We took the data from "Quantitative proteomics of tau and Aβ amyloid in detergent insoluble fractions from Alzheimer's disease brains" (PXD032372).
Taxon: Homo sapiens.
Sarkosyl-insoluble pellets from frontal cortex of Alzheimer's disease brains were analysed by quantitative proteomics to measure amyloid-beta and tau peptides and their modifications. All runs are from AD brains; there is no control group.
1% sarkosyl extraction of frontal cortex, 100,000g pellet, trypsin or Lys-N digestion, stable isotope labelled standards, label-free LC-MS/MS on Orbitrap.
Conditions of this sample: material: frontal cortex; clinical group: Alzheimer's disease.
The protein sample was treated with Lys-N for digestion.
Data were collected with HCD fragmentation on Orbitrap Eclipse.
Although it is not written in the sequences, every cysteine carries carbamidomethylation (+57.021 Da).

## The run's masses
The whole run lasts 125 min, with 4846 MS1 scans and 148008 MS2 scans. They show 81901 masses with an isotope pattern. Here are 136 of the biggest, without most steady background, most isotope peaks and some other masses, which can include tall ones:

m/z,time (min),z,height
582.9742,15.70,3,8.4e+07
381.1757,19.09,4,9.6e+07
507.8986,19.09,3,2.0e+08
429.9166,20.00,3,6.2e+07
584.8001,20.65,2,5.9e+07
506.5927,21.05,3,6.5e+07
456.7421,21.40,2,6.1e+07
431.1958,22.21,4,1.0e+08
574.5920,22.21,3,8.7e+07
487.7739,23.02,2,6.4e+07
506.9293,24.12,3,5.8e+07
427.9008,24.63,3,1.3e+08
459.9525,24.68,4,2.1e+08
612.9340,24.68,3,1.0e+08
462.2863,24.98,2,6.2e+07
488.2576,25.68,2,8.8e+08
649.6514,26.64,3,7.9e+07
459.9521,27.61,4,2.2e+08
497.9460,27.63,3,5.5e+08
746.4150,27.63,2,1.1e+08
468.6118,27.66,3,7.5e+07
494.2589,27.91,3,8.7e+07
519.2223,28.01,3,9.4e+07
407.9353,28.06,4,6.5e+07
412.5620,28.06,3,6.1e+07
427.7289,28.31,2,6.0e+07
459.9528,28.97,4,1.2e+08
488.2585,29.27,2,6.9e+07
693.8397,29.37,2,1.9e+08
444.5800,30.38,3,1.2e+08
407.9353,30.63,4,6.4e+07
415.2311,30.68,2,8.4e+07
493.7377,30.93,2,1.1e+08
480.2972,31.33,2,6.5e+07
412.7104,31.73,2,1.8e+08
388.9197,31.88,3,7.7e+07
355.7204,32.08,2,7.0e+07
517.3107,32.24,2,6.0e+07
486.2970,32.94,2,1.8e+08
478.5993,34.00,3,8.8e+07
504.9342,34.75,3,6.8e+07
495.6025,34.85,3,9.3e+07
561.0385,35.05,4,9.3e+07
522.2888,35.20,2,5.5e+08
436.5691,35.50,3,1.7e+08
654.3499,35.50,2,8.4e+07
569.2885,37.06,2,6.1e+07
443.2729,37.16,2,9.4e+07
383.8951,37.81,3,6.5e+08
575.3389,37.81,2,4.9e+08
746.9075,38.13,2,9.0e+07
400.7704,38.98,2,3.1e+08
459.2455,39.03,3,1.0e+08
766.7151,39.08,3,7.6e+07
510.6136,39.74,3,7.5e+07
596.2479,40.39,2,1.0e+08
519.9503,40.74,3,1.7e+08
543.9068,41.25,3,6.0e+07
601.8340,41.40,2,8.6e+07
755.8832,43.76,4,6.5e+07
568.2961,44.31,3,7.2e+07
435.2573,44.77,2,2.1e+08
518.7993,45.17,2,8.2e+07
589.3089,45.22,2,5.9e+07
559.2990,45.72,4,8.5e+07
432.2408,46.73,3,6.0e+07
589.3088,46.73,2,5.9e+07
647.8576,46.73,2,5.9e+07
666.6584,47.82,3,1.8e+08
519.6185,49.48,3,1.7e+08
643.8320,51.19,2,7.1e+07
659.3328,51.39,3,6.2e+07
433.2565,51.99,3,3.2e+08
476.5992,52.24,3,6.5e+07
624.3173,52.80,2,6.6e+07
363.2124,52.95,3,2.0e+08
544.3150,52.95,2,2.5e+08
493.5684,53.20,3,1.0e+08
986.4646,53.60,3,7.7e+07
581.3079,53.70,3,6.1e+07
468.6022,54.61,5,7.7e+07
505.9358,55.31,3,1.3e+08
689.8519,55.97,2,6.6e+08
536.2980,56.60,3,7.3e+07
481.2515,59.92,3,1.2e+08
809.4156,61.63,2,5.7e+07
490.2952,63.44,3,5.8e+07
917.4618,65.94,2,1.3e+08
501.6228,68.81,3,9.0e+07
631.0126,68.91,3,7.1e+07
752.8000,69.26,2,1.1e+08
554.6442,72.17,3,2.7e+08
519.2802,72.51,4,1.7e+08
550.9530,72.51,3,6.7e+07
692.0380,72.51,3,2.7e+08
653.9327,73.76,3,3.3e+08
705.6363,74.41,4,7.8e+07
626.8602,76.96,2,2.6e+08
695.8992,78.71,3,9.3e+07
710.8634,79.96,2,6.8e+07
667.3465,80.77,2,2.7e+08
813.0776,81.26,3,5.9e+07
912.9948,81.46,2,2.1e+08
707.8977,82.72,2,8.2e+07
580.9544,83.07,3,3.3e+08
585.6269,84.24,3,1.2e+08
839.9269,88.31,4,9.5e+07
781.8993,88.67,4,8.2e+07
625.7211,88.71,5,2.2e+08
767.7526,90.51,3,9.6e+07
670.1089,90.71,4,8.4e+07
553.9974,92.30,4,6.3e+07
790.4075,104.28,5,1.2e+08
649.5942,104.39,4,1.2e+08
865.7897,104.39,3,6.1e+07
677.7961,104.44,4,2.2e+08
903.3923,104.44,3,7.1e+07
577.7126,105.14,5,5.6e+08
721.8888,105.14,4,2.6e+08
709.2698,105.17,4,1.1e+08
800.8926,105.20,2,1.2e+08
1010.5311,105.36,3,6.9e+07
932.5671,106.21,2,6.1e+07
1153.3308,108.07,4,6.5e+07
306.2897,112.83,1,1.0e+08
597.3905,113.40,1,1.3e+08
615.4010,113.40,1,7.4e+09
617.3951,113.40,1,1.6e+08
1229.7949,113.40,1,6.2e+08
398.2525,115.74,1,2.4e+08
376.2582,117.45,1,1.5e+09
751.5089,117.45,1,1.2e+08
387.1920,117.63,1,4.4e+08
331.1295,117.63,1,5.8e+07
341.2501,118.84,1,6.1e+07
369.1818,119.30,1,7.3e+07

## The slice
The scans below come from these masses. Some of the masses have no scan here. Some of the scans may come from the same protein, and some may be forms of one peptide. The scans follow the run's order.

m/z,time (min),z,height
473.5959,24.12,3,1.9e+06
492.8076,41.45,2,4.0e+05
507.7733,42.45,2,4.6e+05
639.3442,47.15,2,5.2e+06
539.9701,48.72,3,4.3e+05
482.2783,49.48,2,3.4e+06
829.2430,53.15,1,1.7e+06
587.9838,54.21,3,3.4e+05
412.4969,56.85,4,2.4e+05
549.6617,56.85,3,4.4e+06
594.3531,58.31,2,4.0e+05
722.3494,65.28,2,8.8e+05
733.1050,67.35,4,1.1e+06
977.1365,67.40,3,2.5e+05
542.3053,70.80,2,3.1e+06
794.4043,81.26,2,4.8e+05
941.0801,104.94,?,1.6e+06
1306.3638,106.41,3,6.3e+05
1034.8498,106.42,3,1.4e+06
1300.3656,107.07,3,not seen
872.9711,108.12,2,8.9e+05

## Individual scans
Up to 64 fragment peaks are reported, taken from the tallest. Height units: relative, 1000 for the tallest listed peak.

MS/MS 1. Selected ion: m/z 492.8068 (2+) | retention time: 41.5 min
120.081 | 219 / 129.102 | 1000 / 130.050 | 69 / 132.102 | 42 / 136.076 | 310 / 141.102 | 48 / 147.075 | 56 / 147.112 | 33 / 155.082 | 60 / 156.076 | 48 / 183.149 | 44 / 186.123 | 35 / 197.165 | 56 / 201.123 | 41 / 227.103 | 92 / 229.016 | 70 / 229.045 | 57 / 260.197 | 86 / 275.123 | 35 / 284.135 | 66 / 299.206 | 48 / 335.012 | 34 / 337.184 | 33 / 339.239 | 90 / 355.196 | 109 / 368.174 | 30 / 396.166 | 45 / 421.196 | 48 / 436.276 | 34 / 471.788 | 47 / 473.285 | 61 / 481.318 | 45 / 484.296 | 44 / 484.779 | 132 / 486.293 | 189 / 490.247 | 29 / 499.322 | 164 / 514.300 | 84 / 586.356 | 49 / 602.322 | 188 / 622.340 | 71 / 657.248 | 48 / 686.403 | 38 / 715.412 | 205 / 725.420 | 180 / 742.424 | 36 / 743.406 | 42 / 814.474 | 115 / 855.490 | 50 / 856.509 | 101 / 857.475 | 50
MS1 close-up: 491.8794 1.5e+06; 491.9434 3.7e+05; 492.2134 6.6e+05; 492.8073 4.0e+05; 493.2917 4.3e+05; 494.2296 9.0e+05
Explained peaks:
132.102 y1 +L
260.197 y2 +K
486.293 y4 +PE
686.403 y6 +TV
856.509 y8 +GI
186.123 b2 +KG
299.206 b3 +I
499.322 b5 +TV
725.420 b7 +PE
481.318 b5-H2O
484.296 precursor-NH3²⁺
Interpretation: KGITVPEKL
Assignment confidence: almost certain
Lower-ranked matches: n/a

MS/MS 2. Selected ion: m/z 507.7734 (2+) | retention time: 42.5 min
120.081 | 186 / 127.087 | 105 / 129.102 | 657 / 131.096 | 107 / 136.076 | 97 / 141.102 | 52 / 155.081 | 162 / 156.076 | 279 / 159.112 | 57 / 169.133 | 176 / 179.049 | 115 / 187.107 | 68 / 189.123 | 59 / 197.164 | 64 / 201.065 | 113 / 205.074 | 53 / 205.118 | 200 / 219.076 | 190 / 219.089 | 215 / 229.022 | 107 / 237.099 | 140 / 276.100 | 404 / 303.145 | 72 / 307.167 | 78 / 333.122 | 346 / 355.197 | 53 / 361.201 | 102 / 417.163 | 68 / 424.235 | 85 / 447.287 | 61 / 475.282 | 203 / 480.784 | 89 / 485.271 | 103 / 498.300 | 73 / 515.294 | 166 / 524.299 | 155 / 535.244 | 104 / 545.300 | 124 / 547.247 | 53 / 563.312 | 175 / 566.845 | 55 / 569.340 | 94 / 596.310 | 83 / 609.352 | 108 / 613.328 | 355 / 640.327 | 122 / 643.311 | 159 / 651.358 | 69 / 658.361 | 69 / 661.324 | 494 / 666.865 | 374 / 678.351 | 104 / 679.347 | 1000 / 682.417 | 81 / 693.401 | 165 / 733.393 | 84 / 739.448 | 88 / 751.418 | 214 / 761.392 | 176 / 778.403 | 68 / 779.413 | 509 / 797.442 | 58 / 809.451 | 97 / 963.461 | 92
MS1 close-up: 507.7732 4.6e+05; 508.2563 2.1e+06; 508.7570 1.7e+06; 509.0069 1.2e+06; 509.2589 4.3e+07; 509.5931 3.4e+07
Explained peaks:
179.049 y1 +C
276.100 y2 +P
333.122 y3 +G
498.300 b4
569.340 b5 +A
682.417 b6 +I
739.448 b7 +G
Interpretation: KQQLAIGPC
Assignment confidence: highly likely
Lower-ranked matches: n/a

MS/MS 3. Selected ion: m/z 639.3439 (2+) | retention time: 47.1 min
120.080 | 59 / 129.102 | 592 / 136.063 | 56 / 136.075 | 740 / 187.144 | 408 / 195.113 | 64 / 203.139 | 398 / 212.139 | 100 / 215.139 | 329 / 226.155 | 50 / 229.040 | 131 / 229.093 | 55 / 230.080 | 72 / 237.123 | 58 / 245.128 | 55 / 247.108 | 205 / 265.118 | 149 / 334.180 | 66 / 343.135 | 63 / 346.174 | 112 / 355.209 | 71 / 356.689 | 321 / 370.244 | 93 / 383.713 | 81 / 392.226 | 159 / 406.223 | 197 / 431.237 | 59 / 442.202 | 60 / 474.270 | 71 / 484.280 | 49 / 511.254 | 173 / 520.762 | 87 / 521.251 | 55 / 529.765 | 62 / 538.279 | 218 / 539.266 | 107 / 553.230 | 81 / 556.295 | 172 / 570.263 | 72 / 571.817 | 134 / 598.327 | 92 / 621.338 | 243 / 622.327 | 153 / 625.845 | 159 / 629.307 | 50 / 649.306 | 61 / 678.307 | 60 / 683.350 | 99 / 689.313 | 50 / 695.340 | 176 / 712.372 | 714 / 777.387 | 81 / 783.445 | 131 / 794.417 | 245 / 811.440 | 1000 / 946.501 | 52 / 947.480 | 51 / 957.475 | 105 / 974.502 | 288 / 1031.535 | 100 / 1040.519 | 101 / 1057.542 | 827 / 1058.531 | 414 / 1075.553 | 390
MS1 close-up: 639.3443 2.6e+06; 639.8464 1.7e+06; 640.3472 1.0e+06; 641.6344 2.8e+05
Explained peaks:
203.139 y2 +IA
370.244 b3 +KLQ
598.327 b5 +NN
712.372 b6 +N
356.689 b6²⁺
811.440 b7 +V
406.223 b7²⁺
974.502 b8 +Y
1075.553 b9 +T
538.279 b9²⁺
695.340 b6-NH3
957.475 b8-NH3
1057.542 b9-H2O
1058.531 b9-NH3
529.765 b9-NH3²⁺
783.445 a7
187.144 int TI-CO
215.139 int TI
229.093 int NN
237.123 int YT-CO
247.108 int YT-H2O
265.118 int YT
343.135 int NNN
442.202 int NNNV
136.075 immonium Y
Interpretation: KLQNNNVYTIA
Assignment confidence: almost certain
Lower-ranked matches: n/a

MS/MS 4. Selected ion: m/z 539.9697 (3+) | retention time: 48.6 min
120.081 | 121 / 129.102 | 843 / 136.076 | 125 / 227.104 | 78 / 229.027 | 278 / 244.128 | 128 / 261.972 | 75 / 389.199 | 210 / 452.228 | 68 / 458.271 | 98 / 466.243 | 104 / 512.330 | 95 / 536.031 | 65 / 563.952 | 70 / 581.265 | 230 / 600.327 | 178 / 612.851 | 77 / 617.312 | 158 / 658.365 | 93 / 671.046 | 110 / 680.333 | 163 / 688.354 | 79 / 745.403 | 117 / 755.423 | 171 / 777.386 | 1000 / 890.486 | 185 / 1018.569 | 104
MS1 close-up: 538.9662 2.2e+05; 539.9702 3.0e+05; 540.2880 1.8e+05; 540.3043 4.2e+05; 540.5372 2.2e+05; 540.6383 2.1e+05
Explained peaks:
466.243 y3 +QYR
581.265 y4 +D
680.333 y5 +V
777.386 y6 +P
389.199 y6²⁺
890.486 y7 +L
1018.569 y8 +K
745.403 y13²⁺
244.128 b2 +KD
600.327 b6
227.104 b2-NH3
136.076 immonium Y
Interpretation: KDAATIKLPVDQYR
Assignment confidence: almost certain
Lower-ranked matches: n/a

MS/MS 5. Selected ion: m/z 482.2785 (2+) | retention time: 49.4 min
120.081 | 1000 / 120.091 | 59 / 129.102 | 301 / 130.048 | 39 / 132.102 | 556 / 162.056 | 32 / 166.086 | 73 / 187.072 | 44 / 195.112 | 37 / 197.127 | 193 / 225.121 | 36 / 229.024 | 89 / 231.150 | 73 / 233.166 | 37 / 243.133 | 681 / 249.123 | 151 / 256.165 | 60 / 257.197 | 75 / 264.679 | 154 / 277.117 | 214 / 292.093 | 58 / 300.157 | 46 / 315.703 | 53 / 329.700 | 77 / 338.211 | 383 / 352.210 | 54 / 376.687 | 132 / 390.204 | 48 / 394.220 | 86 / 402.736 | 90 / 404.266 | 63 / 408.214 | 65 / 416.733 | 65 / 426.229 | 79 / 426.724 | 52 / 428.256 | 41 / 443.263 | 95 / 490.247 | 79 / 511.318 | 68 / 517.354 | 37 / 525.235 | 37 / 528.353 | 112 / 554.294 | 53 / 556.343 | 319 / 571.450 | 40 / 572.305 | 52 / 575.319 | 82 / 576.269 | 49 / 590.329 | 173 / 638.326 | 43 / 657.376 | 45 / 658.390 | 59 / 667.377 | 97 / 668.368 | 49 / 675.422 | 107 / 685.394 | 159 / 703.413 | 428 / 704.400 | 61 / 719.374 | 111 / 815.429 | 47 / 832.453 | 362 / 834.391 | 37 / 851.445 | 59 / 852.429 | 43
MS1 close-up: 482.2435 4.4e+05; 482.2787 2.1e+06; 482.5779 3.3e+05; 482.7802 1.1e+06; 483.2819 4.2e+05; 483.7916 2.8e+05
Explained peaks:
132.102 y1 +L
408.214 y3 +FE
257.197 b2 +KK
443.263 b4 +GE
556.343 b5 +I
703.413 b6 +F
352.210 b6²⁺
832.453 b7 +E
416.733 b7²⁺
243.133 y2-H2O
390.204 y3-H2O
426.229 b4-NH3
685.394 b6-H2O
815.429 b7-NH3
528.353 a5
675.422 a6
187.072 int GE
249.123 int FE-CO
277.117 int FE
300.157 int GEI
120.081 immonium F
Interpretation: KKGEIFEL
Assignment confidence: highly likely
Lower-ranked matches: n/a

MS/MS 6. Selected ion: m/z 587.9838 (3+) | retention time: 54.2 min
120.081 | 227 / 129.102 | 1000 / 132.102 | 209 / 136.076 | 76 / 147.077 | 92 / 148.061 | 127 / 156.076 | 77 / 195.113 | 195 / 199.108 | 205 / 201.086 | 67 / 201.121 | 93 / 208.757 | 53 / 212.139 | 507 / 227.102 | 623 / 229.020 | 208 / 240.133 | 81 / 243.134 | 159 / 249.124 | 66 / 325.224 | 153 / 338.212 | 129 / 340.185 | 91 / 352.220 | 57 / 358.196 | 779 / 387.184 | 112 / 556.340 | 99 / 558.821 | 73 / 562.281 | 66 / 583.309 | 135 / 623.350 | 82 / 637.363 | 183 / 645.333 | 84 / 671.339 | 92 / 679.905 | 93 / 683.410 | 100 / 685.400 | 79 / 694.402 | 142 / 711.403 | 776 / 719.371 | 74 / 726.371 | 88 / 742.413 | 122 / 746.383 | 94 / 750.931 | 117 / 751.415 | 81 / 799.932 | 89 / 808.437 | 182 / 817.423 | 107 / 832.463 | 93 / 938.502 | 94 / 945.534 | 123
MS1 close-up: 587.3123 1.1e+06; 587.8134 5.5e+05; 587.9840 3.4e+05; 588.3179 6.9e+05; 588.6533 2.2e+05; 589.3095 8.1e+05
Explained peaks:
148.061 y1 +E
817.423 y14²⁺
129.102 b2²⁺ +KK
556.340 b5 +GEI
832.463 b7 +FE
945.534 b8 +L
637.363 b11²⁺ +KAE
750.931 b13²⁺ +LN
685.400 b6-H2O
742.413 b13-NH3²⁺
120.081 immonium F
Interpretation: KKGEIFELKAELNNE
Assignment confidence: almost certain
Lower-ranked matches: n/a

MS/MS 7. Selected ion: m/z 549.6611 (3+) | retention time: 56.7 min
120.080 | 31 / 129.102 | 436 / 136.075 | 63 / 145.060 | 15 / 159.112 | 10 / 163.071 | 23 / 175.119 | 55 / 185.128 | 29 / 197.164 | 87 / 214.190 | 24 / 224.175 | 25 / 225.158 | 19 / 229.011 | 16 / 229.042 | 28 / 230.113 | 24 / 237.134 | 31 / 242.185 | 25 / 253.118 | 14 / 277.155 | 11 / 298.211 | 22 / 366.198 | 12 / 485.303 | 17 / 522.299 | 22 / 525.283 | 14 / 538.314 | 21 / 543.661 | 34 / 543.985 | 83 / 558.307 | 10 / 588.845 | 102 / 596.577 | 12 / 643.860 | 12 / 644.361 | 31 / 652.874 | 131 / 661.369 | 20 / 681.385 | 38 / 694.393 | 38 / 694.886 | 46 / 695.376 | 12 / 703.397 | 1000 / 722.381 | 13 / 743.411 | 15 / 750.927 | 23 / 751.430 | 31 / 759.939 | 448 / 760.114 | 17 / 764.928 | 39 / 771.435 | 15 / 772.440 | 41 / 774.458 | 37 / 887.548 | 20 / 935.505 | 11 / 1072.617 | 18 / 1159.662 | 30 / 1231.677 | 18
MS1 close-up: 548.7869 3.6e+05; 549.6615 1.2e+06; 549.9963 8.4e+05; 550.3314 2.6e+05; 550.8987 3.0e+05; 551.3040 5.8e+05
Explained peaks:
175.119 y1 +R
522.299 y4 +YIA
588.845 y10²⁺
652.874 y11²⁺ +Q
703.397 y12²⁺ +T
759.939 y13²⁺ +I
242.185 b2 +KI
774.458 y6-NH3
887.548 y7-NH3
1072.617 y9-NH3
1159.662 y10-NH3
644.361 y11-NH3²⁺
694.393 y12-H2O²⁺
694.886 y12-NH3²⁺
750.927 y13-H2O²⁺
751.430 y13-NH3²⁺
224.175 b2-H2O
225.158 b2-NH3
214.190 a2
543.661 precursor-H2O³⁺
543.985 precursor-NH3³⁺
185.128 int AI
230.113 int TQ
277.155 int YI
298.211 int AIL
136.075 immonium Y
Interpretation: KITQSNAILRYIAR
Assignment confidence: almost certain
Lower-ranked matches: n/a

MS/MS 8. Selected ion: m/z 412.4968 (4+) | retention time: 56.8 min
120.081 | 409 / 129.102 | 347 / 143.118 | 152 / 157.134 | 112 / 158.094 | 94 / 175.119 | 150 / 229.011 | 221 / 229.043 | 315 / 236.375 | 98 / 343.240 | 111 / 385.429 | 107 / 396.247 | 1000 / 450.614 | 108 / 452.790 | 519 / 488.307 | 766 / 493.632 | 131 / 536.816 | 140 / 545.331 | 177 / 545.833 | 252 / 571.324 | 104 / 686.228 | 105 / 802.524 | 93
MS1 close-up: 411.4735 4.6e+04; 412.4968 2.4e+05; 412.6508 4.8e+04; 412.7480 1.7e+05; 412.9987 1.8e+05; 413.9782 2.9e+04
Explained peaks:
175.119 y1 +R
396.247 y6²⁺
452.790 y7²⁺ +I
488.307 y8²⁺ +A
545.331 y9²⁺ +N
158.094 y1-NH3
536.816 y9-NH3²⁺
Interpretation: KITQSNAILRYIAR
Assignment confidence: highly likely
Lower-ranked matches: n/a

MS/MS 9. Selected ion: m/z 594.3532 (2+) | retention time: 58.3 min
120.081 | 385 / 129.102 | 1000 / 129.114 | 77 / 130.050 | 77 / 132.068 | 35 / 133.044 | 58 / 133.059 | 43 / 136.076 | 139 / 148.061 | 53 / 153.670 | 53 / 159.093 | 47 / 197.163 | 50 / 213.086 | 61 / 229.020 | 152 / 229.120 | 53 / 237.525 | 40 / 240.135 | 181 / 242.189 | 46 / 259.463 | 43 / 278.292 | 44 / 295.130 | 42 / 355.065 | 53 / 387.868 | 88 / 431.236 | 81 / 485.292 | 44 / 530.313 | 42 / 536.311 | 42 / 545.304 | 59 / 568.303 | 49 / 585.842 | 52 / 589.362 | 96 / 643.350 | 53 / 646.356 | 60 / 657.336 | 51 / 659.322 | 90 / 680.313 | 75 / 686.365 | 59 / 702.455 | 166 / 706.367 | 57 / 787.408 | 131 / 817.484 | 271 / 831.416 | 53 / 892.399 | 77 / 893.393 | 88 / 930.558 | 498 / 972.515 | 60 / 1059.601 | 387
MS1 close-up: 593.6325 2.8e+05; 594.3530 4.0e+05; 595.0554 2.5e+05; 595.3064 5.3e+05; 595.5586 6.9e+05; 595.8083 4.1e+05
Explained peaks:
589.362 y5
702.455 y6 +L
817.484 y7 +D
930.558 y8 +I
1059.601 y9 +E
530.313 y9²⁺
485.292 b8²⁺
240.135 b2-H2O
585.842 precursor-NH3²⁺
129.114 immonium R
Interpretation: KEIDLLRTTV
Assignment confidence: almost certain
Lower-ranked matches: n/a

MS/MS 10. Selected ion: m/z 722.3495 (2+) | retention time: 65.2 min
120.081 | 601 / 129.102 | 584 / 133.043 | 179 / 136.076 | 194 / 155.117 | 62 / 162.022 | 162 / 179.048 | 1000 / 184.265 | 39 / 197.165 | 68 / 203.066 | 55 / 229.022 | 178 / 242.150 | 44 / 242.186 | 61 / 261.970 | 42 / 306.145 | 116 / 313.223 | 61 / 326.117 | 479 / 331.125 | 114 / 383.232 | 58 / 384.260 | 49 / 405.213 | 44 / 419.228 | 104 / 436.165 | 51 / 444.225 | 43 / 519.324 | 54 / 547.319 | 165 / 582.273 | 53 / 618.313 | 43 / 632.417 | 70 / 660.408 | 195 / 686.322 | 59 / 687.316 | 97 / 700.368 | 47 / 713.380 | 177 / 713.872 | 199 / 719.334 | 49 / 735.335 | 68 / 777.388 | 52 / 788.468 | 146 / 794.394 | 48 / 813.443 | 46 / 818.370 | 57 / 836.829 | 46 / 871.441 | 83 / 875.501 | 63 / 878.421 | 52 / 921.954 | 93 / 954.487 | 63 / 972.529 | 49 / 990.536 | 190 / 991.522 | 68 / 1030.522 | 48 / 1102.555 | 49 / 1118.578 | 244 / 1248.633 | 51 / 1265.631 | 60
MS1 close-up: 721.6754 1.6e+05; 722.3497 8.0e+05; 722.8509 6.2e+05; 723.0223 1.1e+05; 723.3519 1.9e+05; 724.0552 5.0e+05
Explained peaks:
179.048 y1 +C
326.117 y2 +F
242.186 b2 +KI
313.223 b3 +A
384.260 b4 +A
547.319 b5 +Y
660.408 b6 +L
788.468 b7 +Q
875.501 b8 +S
990.536 b9 +D
1118.578 b10 +Q
1265.631 b11 +F
436.165 y3-H2O
972.529 b9-H2O
1248.633 b11-NH3
203.066 int SD
242.150 int LQ
306.145 int AAY
331.125 int QSD
405.213 int YLQ
419.228 int IAAY
120.081 immonium F
133.043 immonium C(cam)
136.076 immonium Y
Interpretation: KIAAYLQSDQFC
Assignment confidence: almost certain
Lower-ranked matches: n/a

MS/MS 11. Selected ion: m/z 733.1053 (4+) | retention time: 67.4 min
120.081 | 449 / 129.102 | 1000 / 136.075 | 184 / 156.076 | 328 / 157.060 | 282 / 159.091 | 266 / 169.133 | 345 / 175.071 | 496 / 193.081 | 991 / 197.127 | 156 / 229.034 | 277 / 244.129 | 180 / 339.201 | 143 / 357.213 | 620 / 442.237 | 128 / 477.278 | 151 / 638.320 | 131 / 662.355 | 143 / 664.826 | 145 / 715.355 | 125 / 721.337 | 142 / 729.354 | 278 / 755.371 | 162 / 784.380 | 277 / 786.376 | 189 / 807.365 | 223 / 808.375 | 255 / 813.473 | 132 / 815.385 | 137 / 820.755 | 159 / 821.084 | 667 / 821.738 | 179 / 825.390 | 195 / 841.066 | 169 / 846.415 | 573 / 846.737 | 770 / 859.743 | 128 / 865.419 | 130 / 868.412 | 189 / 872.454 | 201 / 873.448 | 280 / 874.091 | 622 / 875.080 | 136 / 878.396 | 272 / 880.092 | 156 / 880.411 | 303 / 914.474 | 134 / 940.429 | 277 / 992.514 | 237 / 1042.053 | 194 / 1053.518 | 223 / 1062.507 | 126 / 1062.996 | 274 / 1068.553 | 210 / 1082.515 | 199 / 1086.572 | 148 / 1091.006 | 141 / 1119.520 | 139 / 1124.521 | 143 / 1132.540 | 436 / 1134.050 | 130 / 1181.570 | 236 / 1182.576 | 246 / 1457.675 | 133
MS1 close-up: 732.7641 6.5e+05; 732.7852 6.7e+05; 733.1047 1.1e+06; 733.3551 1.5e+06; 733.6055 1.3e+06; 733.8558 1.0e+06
Explained peaks:
193.081 y2 +SS
244.129 b2 +KD
357.213 b3 +I
940.429 b8
1053.518 b9 +L
1181.570 b10 +Q
664.826 b11²⁺ +F
1062.507 b17²⁺
784.380 b19³⁺ +LN
846.415 b21³⁺ +AD
880.092 b22³⁺ +T
175.071 y2-H2O
339.201 b3-H2O
120.081 immonium F
1182.576 b10 isotope
Interpretation: KDIPNENELQFQIKECHLNADTVSS
Assignment confidence: highly likely
Lower-ranked matches: n/a

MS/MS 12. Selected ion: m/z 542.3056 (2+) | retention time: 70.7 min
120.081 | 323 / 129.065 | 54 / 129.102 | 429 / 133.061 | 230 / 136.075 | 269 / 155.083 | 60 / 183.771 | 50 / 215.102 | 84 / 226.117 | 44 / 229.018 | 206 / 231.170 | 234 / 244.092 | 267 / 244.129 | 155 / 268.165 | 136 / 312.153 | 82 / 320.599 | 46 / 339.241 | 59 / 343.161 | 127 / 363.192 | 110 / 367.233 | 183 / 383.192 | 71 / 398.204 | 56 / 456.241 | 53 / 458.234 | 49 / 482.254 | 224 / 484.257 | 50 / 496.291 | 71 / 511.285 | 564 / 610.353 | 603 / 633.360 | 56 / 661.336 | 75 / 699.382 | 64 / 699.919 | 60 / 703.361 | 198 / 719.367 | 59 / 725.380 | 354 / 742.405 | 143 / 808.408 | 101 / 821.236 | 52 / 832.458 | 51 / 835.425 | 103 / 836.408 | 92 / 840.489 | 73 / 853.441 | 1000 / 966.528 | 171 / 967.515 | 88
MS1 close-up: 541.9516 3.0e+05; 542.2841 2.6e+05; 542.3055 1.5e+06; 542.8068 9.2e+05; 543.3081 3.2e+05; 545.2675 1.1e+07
Explained peaks:
231.170 y2 +LV
840.489 y8
244.129 b2 +KD
398.204 b4 +PG
511.285 b5 +L
610.353 b6 +V
725.380 b7 +D
363.192 b7²⁺
853.441 b8 +Q
966.528 b9 +L
456.241 y4-H2O
226.117 b2-H2O
835.425 b8-H2O
836.408 b8-NH3
155.083 int PG
215.102 int VD
244.092 int DQ
268.165 int PGL
343.161 int VDQ
367.233 int PGLV
383.192 int DPGL
Interpretation: KDPGLVDQLV
Assignment confidence: almost certain
Lower-ranked matches: n/a

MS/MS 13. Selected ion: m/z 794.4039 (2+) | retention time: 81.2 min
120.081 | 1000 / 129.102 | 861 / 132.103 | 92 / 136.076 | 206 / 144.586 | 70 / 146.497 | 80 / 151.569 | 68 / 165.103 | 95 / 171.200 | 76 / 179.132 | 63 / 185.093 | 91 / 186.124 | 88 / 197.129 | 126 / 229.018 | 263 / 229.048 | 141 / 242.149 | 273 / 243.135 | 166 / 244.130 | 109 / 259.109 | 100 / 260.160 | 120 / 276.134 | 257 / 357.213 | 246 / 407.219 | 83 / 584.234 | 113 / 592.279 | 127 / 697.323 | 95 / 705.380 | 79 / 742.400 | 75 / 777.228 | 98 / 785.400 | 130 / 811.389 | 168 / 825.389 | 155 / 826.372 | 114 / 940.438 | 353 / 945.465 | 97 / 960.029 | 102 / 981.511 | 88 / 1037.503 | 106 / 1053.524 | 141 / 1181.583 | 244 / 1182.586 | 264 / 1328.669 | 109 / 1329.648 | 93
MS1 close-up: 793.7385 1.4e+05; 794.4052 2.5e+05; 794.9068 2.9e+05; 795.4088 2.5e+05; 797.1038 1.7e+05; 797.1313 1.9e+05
Compared with scan 11, this peptide measures about 1341.60 Da lighter. Recurring here: scan 11's b2, b3, b8, b9 and b10.
Explained peaks:
132.103 y1 +I
260.160 y2 +Q
244.130 b2 +KD
357.213 b3 +I
811.389 b7
940.438 b8 +E
1053.524 b9 +L
1181.583 b10 +Q
242.149 y2-H2O
243.135 y2-NH3
785.400 precursor-H2O²⁺
584.234 int PNENE
120.081 immonium F
1182.586 b10 isotope
Interpretation: KDIPNENELQFQI
Assignment confidence: almost certain
Lower-ranked matches: n/a

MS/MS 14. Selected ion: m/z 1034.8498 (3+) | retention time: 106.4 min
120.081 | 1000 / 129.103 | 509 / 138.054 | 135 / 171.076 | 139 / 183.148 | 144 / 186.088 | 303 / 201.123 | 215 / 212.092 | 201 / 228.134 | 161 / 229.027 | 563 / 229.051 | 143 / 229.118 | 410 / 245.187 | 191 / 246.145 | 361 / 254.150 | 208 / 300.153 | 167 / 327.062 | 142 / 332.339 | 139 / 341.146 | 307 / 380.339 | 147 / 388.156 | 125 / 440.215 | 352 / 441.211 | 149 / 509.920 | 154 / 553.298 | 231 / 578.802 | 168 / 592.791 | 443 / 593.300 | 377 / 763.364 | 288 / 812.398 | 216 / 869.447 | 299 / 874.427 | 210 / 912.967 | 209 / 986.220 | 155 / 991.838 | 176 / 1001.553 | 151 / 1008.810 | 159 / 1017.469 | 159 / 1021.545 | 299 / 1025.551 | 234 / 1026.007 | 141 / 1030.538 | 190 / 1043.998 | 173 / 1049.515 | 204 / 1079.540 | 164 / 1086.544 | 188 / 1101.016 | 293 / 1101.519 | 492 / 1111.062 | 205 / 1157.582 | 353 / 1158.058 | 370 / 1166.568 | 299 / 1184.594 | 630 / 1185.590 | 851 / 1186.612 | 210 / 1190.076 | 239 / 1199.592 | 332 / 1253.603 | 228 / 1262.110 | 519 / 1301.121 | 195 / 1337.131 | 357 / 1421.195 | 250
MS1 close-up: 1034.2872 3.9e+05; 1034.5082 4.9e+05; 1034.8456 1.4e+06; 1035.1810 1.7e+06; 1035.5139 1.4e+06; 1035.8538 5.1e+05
Explained peaks:
246.145 y2 +NL
129.103 b2²⁺ +KK
869.447 b8
1184.594 b11 +ESV
592.791 b11²⁺
812.398 b15²⁺
1101.016 b20²⁺
1301.121 b24²⁺
228.134 y2-H2O
229.118 y2-NH3
300.153 y3-NH3
1166.568 b11-H2O
1199.592 b22-NH3²⁺
254.150 int PVG
341.146 int PEN
440.215 int VPEN
553.298 int PENVL
120.081 immonium F
1101.519 b20²⁺ isotope
1185.590 b11 isotope
Interpretation: KKEPVGDDESVPENVLSFDDLTADALANL picked at isotope +1
Assignment confidence: about even
Lower-ranked matches: KKEPVGDDESVPEN(+0.98)VLSFDDLTADALANL (less likely)
The extra dalton could be deamidation or an isotope peak.

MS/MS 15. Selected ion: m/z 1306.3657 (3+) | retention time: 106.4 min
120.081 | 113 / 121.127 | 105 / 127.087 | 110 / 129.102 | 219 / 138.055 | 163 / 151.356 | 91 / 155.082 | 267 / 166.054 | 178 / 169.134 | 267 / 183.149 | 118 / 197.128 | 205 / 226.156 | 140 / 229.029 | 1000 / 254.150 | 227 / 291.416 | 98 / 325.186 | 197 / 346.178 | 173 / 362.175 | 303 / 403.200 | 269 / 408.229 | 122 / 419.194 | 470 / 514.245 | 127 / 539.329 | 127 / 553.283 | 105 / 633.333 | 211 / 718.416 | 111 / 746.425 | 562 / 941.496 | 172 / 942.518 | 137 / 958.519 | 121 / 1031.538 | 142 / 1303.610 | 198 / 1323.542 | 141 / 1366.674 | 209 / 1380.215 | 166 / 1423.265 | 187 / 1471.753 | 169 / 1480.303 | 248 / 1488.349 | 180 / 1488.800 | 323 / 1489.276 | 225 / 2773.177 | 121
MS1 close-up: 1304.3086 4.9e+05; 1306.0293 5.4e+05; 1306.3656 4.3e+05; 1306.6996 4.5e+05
Explained peaks:
166.054 y1 +M(+15.99)
362.175 y3 +PV
419.194 y4 +G
633.333 b6
746.425 b7 +I
1031.538 b10 +PST
1423.265 b27²⁺
254.150 int GPV
325.186 int PLN
553.283 int PLMPN
120.081 immonium F
Interpretation: KNSFGVIPSTPLAIHTPLMPNQSIDVSLPLNTLGPVM(+15.99) picked at isotope +2
Assignment confidence: less likely
Lower-ranked matches: KNSFGVIPSTPLAIHTPLM(+15.99)PNQSIDVSLPLNTLGPVM picked at isotope +2 (less likely); KNSFGVIPSTPLAIHTPLMPNQSIDVSLP(+15.99)LNTLGPVM picked at isotope +2 (less likely)
Too few site-determining ions to place the modification firmly.

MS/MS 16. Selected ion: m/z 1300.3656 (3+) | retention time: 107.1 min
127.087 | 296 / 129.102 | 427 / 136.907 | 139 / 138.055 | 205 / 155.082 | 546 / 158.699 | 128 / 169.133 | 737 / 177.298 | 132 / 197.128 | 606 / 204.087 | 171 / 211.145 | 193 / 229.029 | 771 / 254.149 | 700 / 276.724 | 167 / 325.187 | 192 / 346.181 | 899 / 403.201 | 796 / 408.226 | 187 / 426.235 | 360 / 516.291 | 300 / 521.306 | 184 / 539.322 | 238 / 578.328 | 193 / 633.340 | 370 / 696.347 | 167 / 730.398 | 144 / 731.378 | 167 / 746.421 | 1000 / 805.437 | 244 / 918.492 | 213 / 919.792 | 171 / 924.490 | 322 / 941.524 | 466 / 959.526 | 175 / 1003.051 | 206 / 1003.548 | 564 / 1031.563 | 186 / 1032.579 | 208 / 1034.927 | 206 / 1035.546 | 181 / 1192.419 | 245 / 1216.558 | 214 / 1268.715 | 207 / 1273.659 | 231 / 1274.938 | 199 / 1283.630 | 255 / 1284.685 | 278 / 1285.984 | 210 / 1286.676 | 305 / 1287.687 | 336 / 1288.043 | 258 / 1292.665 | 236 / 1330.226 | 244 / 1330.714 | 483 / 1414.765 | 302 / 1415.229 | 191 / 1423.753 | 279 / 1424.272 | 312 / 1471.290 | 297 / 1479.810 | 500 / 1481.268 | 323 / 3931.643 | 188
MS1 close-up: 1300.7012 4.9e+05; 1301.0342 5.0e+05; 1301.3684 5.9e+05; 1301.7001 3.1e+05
Explained peaks:
346.181 y3 +PVM
403.201 y4 +G
516.291 y5 +L
731.378 y7 +NT
941.524 y9 +PL
633.340 b6
746.421 b7 +I
1031.563 b10 +PST
1003.051 b19²⁺
1330.226 b25²⁺
1479.810 b28²⁺ +VSL
924.490 y9-NH3
1414.765 b27-NH3²⁺
1471.290 b28-NH3²⁺
254.149 int GPV
325.187 int PLN
426.235 int PLNT
539.322 int PLNTL
Interpretation: KNSFGVIPSTPLAIHTPLMPNQSIDVSLPLNTLGPVM
Assignment confidence: highly likely
Lower-ranked matches: n/a

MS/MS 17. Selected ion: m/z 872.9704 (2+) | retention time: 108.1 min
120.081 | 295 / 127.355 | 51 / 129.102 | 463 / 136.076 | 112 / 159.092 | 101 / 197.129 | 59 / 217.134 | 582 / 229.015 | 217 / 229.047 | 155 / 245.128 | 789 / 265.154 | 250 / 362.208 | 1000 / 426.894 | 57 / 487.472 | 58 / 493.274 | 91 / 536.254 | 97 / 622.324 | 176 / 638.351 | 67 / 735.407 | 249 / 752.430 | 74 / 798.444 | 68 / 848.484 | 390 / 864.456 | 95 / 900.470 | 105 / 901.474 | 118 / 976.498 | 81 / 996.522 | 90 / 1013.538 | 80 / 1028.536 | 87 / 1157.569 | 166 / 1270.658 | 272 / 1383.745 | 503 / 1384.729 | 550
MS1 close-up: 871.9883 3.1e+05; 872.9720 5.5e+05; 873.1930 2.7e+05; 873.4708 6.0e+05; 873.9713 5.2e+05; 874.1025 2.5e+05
Explained peaks:
265.154 y2 +FV
362.208 y3 +P
536.254 b4
900.470 b8
1028.536 b9 +Q
1157.569 b10 +E
1270.658 b11 +L
1383.745 b12 +I
864.456 precursor-NH3²⁺
622.324 int PPGLQE
638.351 int PGLQEL
120.081 immonium F
901.474 b8 isotope
Interpretation: KEFMPPGLQELIPFV
Assignment confidence: almost certain
Lower-ranked matches: n/a

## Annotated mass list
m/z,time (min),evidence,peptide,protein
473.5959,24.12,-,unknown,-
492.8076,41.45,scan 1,KGITVPEKL,SARS1
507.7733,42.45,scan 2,KQQLAIGPC,AGAP3
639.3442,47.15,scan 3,KLQNNNVYTIA,AP2B1
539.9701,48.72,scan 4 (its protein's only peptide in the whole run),KDAATIKLPVDQYR,TRIQK (rests on one peptide)
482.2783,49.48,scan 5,KKGEIFEL,AP2B1 (or a close relative)
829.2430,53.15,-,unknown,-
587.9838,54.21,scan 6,KKGEIFELKAELNNE,AP2B1
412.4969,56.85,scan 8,KITQSNAILRYIAR,GSTM3 (or a close relative)
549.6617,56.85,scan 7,KITQSNAILRYIAR,GSTM3 (or a close relative)
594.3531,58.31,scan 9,KEIDLLRTTV,AGAP3 (or a close relative)
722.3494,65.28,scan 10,KIAAYLQSDQFC,GSTM3
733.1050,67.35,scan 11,KDIPNENELQFQIKECHLNADTVSS,AP2B1
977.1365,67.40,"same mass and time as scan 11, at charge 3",KDIPNENELQFQIKECHLNADTVSS,AP2B1
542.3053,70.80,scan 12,KDPGLVDQLV,SARS1
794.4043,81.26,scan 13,KDIPNENELQFQI,AP2B1
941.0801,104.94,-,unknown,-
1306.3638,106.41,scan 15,KNSFGVIPSTPLAIHTPLMPNQSIDVSLPLNTLGPVM(+15.99) picked at isotope +2 (only a guess),"AP2B1, if the peptide is right"
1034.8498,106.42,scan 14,KKEPVGDDESVPENVLSFDDLTADALANL picked at isotope +1 (uncertain),SARS1
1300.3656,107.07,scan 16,KNSFGVIPSTPLAIHTPLMPNQSIDVSLPLNTLGPVM,AP2B1
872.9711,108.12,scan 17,KEFMPPGLQELIPFV,SARS1

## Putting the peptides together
- Scans 1, 12, 14 and 17: 4 peptides of Serine--tRNA ligase, cytoplasmic (SARS1, P49591). These scans cover residues 28-37, 70-98 and 448-471 of its 514 residues.
- Scans 2 and 9: 2 peptides of Arf-GAP with GTPase, ANK repeat and PH domain-containing protein 3 (AGAP3, Q96P47). These scans cover residues 255-263 and 415-424 of its 875 residues. 1 of the peptides could also come from a close relative.
- Scans 3, 5, 6, 11, 13 and 16: 6 peptides of AP-2 complex subunit beta (AP2B1, P63010). These scans cover residues 11-25, 759-795 and 842-877 of its 937 residues. 1 of the peptides could also come from a close relative. Scan 15 may belong here too.
- Scans 7, 8 and 10: 2 peptides of Glutathione S-transferase Mu 3 (GSTM3, P21266). These scans cover residues 73-86 and 197-208 of its 225 residues. 1 of the peptides could also come from a close relative.